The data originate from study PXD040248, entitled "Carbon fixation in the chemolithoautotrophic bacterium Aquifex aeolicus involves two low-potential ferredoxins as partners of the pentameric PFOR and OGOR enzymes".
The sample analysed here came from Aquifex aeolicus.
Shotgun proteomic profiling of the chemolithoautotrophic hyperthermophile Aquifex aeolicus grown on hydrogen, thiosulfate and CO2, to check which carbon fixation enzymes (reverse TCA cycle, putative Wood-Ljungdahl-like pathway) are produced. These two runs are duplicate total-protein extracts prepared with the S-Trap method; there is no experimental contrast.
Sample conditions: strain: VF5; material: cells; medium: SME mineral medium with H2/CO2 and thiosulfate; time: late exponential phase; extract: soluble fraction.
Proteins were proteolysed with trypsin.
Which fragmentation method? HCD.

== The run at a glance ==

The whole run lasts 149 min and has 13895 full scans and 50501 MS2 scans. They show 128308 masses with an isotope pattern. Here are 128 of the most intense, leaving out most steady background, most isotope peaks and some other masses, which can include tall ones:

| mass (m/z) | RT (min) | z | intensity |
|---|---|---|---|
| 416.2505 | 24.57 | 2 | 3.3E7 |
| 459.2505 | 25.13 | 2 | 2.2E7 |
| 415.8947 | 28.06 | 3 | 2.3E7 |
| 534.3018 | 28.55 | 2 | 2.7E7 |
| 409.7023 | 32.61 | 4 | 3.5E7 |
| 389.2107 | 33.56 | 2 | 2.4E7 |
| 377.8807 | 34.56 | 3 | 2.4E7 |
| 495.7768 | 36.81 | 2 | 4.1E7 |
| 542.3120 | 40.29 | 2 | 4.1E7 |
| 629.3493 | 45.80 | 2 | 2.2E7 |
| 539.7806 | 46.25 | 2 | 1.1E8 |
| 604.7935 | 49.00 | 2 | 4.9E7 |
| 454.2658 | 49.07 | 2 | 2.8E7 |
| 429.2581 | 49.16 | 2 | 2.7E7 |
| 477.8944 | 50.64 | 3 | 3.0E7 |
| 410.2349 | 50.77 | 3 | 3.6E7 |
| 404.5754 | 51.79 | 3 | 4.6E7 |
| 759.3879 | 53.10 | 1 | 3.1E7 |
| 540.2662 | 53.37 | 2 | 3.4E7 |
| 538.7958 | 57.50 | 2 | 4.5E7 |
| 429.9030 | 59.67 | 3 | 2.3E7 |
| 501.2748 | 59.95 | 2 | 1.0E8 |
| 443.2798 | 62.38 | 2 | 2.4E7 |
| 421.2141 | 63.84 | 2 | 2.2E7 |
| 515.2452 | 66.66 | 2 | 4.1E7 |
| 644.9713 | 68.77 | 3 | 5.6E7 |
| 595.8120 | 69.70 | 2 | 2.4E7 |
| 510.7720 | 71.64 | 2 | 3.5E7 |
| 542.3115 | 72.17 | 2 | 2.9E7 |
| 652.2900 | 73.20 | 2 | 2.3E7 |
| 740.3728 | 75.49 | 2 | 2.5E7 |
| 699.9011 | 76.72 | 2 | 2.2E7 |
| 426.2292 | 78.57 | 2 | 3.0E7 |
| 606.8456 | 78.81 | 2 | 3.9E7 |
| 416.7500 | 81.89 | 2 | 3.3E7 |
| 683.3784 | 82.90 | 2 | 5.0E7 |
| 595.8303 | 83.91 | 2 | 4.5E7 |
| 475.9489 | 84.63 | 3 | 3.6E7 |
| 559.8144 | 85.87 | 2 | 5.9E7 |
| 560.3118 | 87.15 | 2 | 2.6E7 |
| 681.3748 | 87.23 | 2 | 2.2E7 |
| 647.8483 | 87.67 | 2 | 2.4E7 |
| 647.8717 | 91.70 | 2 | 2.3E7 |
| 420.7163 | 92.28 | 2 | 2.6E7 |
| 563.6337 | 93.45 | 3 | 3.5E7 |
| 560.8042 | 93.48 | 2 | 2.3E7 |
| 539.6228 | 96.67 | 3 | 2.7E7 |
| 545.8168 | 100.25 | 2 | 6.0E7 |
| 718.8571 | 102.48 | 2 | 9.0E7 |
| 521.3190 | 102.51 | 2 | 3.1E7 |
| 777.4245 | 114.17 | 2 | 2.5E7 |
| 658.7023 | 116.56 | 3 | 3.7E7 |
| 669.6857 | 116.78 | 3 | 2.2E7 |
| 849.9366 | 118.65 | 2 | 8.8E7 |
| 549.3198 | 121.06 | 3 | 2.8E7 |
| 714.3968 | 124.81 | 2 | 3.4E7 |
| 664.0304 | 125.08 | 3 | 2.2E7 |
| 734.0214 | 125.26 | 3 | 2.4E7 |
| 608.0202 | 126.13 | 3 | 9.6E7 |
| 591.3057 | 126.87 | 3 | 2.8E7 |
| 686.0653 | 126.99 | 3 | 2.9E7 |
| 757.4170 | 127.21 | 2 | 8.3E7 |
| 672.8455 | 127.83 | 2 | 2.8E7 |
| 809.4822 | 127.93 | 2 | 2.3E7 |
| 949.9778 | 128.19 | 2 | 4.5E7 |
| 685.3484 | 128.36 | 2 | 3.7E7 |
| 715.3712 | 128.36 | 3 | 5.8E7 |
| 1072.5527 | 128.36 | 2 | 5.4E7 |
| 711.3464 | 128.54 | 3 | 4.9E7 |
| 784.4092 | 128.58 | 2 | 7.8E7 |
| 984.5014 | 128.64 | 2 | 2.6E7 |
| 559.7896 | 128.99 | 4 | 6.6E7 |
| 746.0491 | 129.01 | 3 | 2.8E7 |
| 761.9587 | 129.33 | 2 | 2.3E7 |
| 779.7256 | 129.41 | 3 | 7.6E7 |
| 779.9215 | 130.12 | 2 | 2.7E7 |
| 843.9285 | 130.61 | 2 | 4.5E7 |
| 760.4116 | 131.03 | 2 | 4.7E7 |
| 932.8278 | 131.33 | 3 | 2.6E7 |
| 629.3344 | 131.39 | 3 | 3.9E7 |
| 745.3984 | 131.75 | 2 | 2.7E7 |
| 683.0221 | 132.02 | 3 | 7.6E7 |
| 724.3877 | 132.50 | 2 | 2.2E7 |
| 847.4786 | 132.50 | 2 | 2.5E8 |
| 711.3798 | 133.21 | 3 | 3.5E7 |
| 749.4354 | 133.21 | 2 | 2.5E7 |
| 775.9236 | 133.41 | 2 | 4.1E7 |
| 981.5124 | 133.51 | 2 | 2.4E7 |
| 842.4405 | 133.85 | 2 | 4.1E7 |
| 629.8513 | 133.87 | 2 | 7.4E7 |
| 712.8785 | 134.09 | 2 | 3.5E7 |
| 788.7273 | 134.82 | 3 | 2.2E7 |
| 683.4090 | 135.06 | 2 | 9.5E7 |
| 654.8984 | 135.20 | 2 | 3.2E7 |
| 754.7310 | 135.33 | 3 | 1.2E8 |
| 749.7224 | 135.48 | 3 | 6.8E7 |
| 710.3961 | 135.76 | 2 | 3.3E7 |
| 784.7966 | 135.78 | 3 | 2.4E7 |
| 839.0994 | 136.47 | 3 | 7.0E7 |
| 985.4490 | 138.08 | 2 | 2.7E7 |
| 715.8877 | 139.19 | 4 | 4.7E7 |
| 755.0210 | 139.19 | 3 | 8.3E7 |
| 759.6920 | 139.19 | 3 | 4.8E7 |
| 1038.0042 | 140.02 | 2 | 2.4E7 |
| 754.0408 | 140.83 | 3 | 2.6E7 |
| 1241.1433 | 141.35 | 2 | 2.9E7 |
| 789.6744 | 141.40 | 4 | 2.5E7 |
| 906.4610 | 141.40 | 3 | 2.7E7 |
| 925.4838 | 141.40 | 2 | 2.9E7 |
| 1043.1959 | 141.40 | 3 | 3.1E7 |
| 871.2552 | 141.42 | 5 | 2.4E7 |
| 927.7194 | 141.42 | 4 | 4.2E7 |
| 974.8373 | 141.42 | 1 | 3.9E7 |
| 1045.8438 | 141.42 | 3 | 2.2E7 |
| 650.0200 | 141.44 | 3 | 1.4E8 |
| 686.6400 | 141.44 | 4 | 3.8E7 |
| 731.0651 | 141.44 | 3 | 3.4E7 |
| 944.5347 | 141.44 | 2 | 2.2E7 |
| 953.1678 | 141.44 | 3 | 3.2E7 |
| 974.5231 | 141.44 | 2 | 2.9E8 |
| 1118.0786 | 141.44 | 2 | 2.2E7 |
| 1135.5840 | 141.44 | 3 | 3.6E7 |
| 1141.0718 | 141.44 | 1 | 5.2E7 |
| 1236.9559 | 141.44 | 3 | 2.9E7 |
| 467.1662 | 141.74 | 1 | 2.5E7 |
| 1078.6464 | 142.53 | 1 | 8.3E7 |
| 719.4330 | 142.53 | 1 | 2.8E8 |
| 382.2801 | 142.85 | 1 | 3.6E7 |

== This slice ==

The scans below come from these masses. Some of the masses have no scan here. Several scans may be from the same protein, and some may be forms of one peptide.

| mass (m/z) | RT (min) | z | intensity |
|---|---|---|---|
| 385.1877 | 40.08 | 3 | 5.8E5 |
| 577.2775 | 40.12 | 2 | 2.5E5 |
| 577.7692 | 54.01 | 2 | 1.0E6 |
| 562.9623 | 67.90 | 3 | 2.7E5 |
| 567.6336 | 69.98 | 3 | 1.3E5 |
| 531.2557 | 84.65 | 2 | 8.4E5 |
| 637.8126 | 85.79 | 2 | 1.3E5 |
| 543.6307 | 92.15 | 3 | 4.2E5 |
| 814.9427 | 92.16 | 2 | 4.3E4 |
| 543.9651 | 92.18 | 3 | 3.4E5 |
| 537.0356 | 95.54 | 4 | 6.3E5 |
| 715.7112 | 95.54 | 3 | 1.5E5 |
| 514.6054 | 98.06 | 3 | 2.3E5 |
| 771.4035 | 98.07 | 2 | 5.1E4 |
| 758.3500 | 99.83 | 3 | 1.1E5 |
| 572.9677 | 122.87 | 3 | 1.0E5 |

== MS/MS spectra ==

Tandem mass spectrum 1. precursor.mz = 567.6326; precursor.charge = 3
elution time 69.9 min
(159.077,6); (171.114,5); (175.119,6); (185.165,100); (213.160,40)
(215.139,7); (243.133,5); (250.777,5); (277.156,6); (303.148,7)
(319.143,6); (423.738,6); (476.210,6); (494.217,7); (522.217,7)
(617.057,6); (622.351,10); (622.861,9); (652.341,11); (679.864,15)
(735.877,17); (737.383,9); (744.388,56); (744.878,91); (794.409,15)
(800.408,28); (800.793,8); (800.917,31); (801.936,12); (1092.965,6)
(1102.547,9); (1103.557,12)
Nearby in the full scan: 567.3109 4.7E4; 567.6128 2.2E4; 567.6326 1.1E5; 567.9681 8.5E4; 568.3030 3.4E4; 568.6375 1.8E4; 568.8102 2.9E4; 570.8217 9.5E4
Best hit: LVGESLC(pam)KPEEANLK (confidence 0.40)
Ion assignments: {"a2": 185.165, "b2": 213.160, "int C(pam)K": 303.148, "y13-H2O++": 735.877, "y13++": 744.878, "y14++": 794.409, "y7": 800.408, "y9": 1102.547, "y9 isotope": 1103.557}

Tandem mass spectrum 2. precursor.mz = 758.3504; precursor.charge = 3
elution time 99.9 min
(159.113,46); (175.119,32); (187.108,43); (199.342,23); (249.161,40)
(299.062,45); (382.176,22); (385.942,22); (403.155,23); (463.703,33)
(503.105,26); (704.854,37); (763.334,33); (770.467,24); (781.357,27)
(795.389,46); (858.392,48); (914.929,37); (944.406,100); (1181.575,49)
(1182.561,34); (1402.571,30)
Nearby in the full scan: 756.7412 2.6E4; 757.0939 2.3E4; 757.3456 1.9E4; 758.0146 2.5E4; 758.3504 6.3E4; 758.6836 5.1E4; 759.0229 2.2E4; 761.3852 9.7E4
Best hit: RSDGTYTYFASDIAYHYNK selected as M+1 (confidence 0.60)
Ion assignments: {"b7-H2O++": 382.176, "b8-H2O++": 463.703, "b7-H2O": 763.334, "b7": 781.357, "y6": 795.389, "b8": 944.406, "y10": 1181.575}

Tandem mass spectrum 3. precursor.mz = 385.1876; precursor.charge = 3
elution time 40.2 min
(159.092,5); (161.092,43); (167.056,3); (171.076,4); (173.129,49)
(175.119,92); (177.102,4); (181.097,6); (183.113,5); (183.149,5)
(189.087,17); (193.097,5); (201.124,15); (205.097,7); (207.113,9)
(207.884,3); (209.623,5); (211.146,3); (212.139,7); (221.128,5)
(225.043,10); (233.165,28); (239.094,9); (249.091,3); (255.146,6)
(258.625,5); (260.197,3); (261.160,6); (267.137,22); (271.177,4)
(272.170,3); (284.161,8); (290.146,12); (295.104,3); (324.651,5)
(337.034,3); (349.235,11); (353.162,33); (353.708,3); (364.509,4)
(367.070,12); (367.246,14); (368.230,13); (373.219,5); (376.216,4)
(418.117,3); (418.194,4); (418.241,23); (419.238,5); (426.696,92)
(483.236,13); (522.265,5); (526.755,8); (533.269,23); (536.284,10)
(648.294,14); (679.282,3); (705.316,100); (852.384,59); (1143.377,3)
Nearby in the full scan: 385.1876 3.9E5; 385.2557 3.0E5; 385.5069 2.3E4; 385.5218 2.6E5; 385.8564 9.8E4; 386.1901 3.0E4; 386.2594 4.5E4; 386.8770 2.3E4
Best hit: TSLFGDDKDR (confidence 0.99)
Ion assignments: {"a2": 161.092, "b2-H2O": 171.076, "int SL-CO": 173.129, "y1": 175.119, "int FG-CO": 177.102, "int SL-H2O": 183.113, "b2": 189.087, "int SL": 201.124, "int FG": 205.097, "y3++": 209.623, "int LF-CO": 233.165, "y4-NH3++": 258.625, "int LF": 261.160, "y4++": 267.137, "b3-H2O": 284.161, "y2": 290.146, "y5++": 324.651, "y6++": 353.162, "y3": 418.241, "y7++": 426.696, "y8++": 483.236, "y9++": 526.755, "y4": 533.269, "y5": 648.294, "y6": 705.316, "y7": 852.384}

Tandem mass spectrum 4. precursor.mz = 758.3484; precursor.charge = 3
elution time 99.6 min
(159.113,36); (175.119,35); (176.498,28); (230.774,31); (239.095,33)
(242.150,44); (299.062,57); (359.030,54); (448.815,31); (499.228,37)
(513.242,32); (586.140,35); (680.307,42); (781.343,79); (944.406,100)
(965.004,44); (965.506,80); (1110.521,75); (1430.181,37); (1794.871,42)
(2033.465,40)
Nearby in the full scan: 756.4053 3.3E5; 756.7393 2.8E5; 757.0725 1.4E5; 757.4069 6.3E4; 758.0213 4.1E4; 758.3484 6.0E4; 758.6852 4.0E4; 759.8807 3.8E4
Best hit: RSDGTYTYFASDIAYHYNK selected as M+1 (confidence 0.60)
Ion assignments: {"b5-H2O": 499.228, "b6": 680.307, "b7": 781.343, "b8": 944.406, "y9": 1110.521}

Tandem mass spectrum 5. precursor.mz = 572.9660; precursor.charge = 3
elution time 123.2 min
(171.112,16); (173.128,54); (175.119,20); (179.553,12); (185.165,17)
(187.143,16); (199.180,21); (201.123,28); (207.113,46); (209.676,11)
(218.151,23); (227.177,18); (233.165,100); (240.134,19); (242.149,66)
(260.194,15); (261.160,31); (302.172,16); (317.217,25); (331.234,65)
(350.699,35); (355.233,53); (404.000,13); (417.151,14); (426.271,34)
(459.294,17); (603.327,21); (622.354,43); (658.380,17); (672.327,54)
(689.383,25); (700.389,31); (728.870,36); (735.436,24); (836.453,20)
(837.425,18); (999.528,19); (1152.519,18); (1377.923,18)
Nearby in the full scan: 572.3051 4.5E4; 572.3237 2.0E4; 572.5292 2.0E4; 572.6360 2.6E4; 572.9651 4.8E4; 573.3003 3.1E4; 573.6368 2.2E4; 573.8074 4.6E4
Best hit: FLLSGEAYFKEDLGK (confidence 0.90)
Ion assignments: {"a2": 233.165, "b2": 261.160, "y3": 317.217, "y12++": 672.327, "y6": 689.383, "y13++": 728.870, "y7": 836.453}

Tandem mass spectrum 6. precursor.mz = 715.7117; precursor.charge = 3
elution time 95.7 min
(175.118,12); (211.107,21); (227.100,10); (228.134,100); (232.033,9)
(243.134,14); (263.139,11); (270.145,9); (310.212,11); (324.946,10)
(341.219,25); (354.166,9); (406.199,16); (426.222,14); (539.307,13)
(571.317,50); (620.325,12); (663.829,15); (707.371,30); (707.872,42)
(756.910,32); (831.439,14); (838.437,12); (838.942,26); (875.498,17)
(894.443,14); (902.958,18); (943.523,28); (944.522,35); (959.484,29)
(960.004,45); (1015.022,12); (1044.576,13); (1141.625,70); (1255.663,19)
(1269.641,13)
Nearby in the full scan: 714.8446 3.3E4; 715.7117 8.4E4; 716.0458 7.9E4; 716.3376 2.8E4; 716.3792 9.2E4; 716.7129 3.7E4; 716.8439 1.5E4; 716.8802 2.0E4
Best hit: VQLEYVSANPTGPLHLGHGR (confidence 0.99)
Ion assignments: {"y1": 175.118, "b2-NH3": 211.107, "b2": 228.134, "int LE": 243.134, "int YV": 263.139, "b3": 341.219, "int LEY": 406.199, "y4": 426.222, "y5": 539.307, "y11++": 571.317, "y14++": 707.371, "y14++ isotope": 707.872, "y15++": 756.910, "y16++": 838.437, "y17-NH3++": 894.443, "y17++": 902.958, "y9": 943.523, "y19-NH3++": 1015.022, "y10": 1044.576, "y11": 1141.625, "y12": 1255.663}

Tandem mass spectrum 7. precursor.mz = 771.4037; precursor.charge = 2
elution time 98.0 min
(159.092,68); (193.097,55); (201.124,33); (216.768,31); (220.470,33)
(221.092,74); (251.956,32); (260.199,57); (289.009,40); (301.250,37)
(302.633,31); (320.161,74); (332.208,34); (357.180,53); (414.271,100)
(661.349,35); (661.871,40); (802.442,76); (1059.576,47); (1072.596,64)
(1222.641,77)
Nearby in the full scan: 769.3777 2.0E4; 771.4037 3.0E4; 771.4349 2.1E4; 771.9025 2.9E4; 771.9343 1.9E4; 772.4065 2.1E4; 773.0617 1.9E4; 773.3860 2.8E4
Best hit: GYVYEKDGALWLK (confidence 0.90)
Ion assignments: {"imm(W)": 159.092, "a2": 193.097, "b2": 221.092, "y2": 260.199, "b3": 320.161, "y11++": 661.349, "y7": 802.442, "y9": 1059.576, "y10": 1222.641}

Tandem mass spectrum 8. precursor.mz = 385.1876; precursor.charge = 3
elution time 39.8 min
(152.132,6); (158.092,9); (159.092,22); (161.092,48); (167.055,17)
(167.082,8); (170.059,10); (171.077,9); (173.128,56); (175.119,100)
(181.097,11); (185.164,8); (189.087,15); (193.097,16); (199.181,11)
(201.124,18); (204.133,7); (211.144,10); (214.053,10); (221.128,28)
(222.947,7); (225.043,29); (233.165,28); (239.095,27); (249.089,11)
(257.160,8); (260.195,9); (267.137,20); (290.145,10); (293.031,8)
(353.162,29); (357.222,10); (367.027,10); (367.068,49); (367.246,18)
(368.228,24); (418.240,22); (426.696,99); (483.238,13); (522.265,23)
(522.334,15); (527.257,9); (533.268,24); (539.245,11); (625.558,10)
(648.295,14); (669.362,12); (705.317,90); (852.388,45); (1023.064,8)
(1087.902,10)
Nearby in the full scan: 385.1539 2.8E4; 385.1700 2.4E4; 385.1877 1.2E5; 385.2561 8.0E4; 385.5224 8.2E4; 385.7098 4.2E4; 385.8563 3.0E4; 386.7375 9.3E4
The same precursor as scan 3 and at about the same time. Recurring here: scan 3's y4, y4++, y5, y6, y6++, y7, y7++ and y8++.
Best hit: TSLFGDDKDR (confidence 0.99)
Ion assignments: {"y1-NH3": 158.092, "a2": 161.092, "b2-H2O": 171.077, "int SL-CO": 173.128, "y1": 175.119, "b2": 189.087, "int SL": 201.124, "y4++": 267.137, "y2": 290.145, "y6++": 353.162, "y3": 418.240, "y7++": 426.696, "y8++": 483.238, "y4": 533.268, "y5": 648.295, "y6": 705.317, "y7": 852.388}

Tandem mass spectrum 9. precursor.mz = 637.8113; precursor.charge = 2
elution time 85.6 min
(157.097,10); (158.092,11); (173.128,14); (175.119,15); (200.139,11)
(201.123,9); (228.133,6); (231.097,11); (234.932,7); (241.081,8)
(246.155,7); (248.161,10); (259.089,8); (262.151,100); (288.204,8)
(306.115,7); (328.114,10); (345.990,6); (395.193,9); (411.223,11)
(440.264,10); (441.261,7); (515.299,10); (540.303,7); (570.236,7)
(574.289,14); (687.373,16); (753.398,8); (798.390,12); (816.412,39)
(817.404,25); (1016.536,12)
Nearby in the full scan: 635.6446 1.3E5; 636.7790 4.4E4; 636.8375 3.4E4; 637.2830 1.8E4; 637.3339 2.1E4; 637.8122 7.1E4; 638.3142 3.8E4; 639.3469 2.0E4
Best hit: EESIELYYTK (confidence 0.99)
Ion assignments: {"a2": 231.097, "b2-H2O": 241.081, "y2": 248.161, "b2": 259.089, "b3-H2O": 328.114, "y3": 411.223, "b5-H2O": 570.236, "y4": 574.289, "y5": 687.373, "y6": 816.412, "y8": 1016.536}

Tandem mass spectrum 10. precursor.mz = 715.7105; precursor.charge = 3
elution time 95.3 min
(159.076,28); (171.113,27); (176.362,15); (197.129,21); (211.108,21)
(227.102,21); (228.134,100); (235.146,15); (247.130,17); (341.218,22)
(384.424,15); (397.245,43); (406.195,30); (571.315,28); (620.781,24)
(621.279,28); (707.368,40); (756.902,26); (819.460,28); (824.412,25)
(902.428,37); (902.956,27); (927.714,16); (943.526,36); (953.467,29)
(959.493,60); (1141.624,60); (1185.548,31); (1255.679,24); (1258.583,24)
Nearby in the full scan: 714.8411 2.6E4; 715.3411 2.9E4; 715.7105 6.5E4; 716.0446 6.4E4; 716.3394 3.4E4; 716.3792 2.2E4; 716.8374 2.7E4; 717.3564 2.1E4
The same precursor as scan 6 and at about the same time. Shared peaks include scan 6's b3, y9, y11, y11++, y12, y14++, y15++ and y17++.
Best hit: VQLEYVSANPTGPLHLGHGR (confidence 0.90)
Ion assignments: {"int SA": 159.076, "int LG": 171.113, "b2-NH3": 211.108, "b2": 228.134, "b3": 341.218, "int LEY": 406.195, "y11++": 571.315, "y14++": 707.368, "y15++": 756.902, "y17++": 902.956, "y9": 943.526, "y18++": 959.493, "y11": 1141.624, "y12": 1255.679}

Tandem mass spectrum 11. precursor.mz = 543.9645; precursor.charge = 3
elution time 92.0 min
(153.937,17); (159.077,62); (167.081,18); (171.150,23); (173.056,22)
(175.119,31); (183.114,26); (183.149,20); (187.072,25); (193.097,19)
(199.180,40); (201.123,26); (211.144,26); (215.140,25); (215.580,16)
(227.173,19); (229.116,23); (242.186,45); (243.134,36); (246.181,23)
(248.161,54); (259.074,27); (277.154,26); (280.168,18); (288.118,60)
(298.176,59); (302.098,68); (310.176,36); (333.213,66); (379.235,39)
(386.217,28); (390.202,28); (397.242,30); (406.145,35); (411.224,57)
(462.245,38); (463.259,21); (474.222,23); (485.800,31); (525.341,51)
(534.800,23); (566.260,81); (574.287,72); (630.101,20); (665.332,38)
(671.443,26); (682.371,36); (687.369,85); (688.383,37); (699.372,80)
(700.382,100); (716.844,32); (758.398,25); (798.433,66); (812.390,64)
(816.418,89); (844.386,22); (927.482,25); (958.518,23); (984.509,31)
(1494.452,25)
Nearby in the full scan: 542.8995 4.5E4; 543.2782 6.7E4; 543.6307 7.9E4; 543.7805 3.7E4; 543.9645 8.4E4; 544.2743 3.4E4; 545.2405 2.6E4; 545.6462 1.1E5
Best hit: ILKEESIELYYTK selected as M+1 (confidence 0.99)
Ion assignments: {"a2": 199.180, "b2": 227.173, "y2": 248.161, "b5-H2O++": 298.176, "y3": 411.224, "int KEES": 474.222, "y4": 574.287, "b6-H2O": 682.371, "y5": 687.369, "b6": 700.382, "y12++": 758.398, "y6": 816.418}

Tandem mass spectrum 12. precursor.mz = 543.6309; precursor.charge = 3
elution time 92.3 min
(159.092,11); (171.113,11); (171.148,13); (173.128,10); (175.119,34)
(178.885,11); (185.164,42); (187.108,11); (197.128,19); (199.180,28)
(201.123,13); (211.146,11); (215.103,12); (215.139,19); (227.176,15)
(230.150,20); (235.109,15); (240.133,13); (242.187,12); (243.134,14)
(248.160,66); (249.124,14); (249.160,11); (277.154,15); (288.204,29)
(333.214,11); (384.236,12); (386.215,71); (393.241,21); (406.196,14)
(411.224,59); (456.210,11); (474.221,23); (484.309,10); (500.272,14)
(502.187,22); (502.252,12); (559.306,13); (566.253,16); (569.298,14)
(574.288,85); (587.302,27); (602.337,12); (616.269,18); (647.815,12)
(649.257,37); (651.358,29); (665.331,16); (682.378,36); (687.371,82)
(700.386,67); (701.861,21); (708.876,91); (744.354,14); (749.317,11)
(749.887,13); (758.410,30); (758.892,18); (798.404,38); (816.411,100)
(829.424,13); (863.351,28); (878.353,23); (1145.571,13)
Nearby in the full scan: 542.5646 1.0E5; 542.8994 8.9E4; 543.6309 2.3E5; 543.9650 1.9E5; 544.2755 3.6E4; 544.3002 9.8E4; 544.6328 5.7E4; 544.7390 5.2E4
Against scan 9, this peptide measures about 354.26 Da heavier. Recurring here: scan 9's y2, y3, y4, y5 and y6.
Best hit: ILKEESIELYYTK (confidence 0.99)
Ion assignments: {"int SI-CO": 173.128, "a2": 199.180, "int SI": 201.123, "int IE-CO": 215.139, "b2": 227.176, "y2-H2O": 230.150, "int LK": 242.187, "int IE": 243.134, "y2": 248.160, "int LY-CO": 249.160, "int LY": 277.154, "int ELY": 406.196, "y3": 411.224, "int KEES": 474.221, "b4": 484.309, "int LKEE": 500.272, "y4": 574.288, "b6-H2O": 682.378, "y5": 687.371, "b6": 700.386, "y11++": 701.861, "y12-NH3++": 749.887, "y12++": 758.410, "y6-H2O": 798.404, "y6": 816.411, "y9": 1145.571}

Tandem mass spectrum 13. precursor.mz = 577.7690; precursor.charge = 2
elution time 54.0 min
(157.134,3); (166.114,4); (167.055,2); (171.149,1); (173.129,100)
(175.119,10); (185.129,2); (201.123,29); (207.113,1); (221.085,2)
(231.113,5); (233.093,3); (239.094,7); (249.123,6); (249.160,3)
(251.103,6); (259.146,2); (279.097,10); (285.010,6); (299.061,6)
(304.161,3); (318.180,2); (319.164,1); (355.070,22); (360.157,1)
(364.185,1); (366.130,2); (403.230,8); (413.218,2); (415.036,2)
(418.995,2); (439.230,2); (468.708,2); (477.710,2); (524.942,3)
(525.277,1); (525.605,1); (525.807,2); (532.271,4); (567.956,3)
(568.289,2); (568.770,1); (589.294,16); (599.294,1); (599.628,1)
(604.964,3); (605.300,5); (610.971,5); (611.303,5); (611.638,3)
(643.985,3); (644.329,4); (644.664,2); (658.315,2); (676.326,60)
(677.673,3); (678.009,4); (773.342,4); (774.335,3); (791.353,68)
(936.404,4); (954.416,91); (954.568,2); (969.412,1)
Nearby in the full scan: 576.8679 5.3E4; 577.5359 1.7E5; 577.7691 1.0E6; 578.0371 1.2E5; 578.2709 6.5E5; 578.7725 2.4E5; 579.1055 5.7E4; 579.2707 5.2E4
Best hit: SLYDSGEVER (confidence 0.99)
Ion assignments: {"a2": 173.129, "y1": 175.119, "b2": 201.123, "int YD-CO": 251.103, "int YD": 279.097, "y2": 304.161, "b3": 364.185, "int YDS": 366.130, "y3": 403.230, "y8-H2O++": 468.708, "y8++": 477.710, "y4": 532.271, "parent-H2O++": 568.770, "y5": 589.294, "y6-H2O": 658.315, "y6": 676.326, "y7-H2O": 773.342, "y7": 791.353, "y8-H2O": 936.404, "y8": 954.416}

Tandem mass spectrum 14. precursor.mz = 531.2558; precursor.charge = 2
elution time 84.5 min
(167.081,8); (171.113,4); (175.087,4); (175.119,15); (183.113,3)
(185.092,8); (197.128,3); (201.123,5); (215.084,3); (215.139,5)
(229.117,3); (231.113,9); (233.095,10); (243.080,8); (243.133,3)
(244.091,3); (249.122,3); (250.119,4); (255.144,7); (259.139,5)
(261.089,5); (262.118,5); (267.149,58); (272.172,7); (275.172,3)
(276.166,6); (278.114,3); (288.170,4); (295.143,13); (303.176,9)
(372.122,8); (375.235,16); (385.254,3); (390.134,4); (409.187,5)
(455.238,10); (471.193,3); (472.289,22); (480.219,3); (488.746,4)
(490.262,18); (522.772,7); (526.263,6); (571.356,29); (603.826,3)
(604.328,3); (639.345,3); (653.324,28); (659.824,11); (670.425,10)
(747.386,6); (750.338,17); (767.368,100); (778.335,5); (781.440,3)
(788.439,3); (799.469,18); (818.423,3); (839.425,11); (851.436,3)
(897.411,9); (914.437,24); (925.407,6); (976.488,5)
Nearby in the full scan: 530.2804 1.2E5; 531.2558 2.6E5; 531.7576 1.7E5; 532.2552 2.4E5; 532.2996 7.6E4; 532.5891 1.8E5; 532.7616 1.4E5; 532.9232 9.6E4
Best hit: FFNYDVTR (confidence 0.99)
Ion assignments: {"y1": 175.119, "int VT-H2O": 183.113, "int VT": 201.123, "int NY-CO": 250.119, "y2-NH3": 259.139, "int FN": 262.118, "a2": 267.149, "y2": 276.166, "int NY": 278.114, "b2": 295.143, "y3": 375.235, "b3": 409.187, "y4": 490.262, "y5": 653.324, "y6-NH3": 750.338, "y6": 767.368, "y7-NH3": 897.411, "y7": 914.437}
Likely co-fragmented peptide: EFGGEVHAEISYTR (3+), giving y4 526.263, y5 639.345, y7 839.425, y8 976.488

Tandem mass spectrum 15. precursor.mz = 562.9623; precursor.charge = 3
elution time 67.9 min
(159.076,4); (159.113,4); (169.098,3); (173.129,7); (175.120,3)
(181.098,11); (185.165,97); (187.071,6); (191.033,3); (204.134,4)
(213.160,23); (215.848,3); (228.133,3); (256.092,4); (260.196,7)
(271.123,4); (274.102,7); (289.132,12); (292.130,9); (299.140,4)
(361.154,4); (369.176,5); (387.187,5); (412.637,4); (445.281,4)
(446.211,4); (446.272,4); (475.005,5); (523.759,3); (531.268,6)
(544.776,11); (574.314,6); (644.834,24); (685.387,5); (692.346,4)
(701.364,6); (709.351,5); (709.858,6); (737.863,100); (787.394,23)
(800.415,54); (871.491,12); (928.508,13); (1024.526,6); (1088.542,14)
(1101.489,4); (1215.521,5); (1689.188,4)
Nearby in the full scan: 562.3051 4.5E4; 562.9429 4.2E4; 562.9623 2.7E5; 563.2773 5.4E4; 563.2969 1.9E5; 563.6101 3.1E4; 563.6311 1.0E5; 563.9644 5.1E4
Best hit: LVGESLC(cam)KPEEANLK (confidence 0.99)
Ion assignments: {"int GE-CO": 159.076, "a2": 185.165, "int GE": 187.071, "b2": 213.160, "int NL": 228.133, "int GES-H2O": 256.092, "y2": 260.196, "int GES": 274.102, "int C(cam)K": 289.132, "int SLC(cam)": 361.154, "int GESL": 387.187, "y4": 445.281, "y9++": 544.776, "y5": 574.314, "y11++": 644.834, "y12++": 709.351, "y12++ isotope": 709.858, "y13++": 737.863, "y14++": 787.394, "y7": 800.415, "y8": 928.508, "y9": 1088.542}

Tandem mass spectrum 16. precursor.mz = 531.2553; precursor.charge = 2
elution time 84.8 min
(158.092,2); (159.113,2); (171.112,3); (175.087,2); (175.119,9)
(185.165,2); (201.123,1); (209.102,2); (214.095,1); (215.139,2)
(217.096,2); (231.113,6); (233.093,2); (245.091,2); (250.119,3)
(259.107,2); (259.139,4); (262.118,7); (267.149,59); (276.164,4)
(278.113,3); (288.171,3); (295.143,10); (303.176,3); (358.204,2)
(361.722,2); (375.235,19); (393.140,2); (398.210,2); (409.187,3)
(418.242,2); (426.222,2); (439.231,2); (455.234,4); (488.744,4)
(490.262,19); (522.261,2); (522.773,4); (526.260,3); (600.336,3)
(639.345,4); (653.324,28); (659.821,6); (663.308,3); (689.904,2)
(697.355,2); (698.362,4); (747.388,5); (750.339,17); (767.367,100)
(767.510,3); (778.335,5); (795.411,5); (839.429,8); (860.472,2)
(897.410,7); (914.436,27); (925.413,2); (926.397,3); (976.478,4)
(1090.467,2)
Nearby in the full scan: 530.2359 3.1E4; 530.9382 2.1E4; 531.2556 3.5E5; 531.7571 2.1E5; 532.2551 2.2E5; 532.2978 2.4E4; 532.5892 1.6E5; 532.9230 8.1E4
The same precursor as scan 14 and at about the same time. Recurring here: scan 14's b3, y1, y2, y3, y4, y5, y6 and y7.
Best hit: FFNYDVTR (confidence 0.99)
Ion assignments: {"y1-NH3": 158.092, "y1": 175.119, "int VT": 201.123, "int NY-CO": 250.119, "y2-NH3": 259.139, "int FN": 262.118, "a2": 267.149, "y2": 276.164, "int NY": 278.113, "b2": 295.143, "y3-NH3": 358.204, "y3": 375.235, "int NYD": 393.140, "b3": 409.187, "y4": 490.262, "y5": 653.324, "y6-NH3": 750.339, "y6": 767.367, "y7-NH3": 897.410, "y7": 914.436}
Likely co-fragmented peptide: EFGGEVHAEISYTR (3+), giving y3 439.231, y4 526.260, y5 639.345, y7 839.429, y8 976.478

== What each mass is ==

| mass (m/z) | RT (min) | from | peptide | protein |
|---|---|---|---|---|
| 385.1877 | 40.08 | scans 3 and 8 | TSLFGDDKDR | argS |
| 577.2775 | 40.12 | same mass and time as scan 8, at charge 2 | TSLFGDDKDR | argS |
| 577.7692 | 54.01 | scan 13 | SLYDSGEVER | argS |
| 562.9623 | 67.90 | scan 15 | LVGESLC(cam)KPEEANLK | argS |
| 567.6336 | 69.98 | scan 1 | LVGESLC(pam)KPEEANLK (only a guess) | argS, if the peptide is right |
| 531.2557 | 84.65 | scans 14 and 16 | FFNYDVTR | argS |
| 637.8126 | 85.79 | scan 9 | EESIELYYTK | argS |
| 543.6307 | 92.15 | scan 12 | ILKEESIELYYTK | argS |
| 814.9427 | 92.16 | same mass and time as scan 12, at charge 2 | ILKEESIELYYTK | argS |
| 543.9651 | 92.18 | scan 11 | ILKEESIELYYTK selected as M+1 | argS |
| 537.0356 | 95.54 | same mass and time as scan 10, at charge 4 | VQLEYVSANPTGPLHLGHGR | argS |
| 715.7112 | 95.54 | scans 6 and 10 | VQLEYVSANPTGPLHLGHGR | argS |
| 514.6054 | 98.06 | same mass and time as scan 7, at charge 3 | GYVYEKDGALWLK | argS |
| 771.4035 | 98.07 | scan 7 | GYVYEKDGALWLK | argS |
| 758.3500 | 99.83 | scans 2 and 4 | RSDGTYTYFASDIAYHYNK selected as M+1 (uncertain) | argS, if the peptide is right |
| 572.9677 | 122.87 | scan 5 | FLLSGEAYFKEDLGK | argS |

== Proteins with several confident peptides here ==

- Scans 3, 5, 6, 7, 8, 9, 10, 11, 12, 13, 14, 15 and 16: 9 peptides of Arginine--tRNA ligase (argS, O67068). These scans cover residues 96-110, 114-133, 147-154, 215-229, 235-247, 289-298 and 307-329 of its 583 residues. Scans 1, 2 and 4 may belong here too.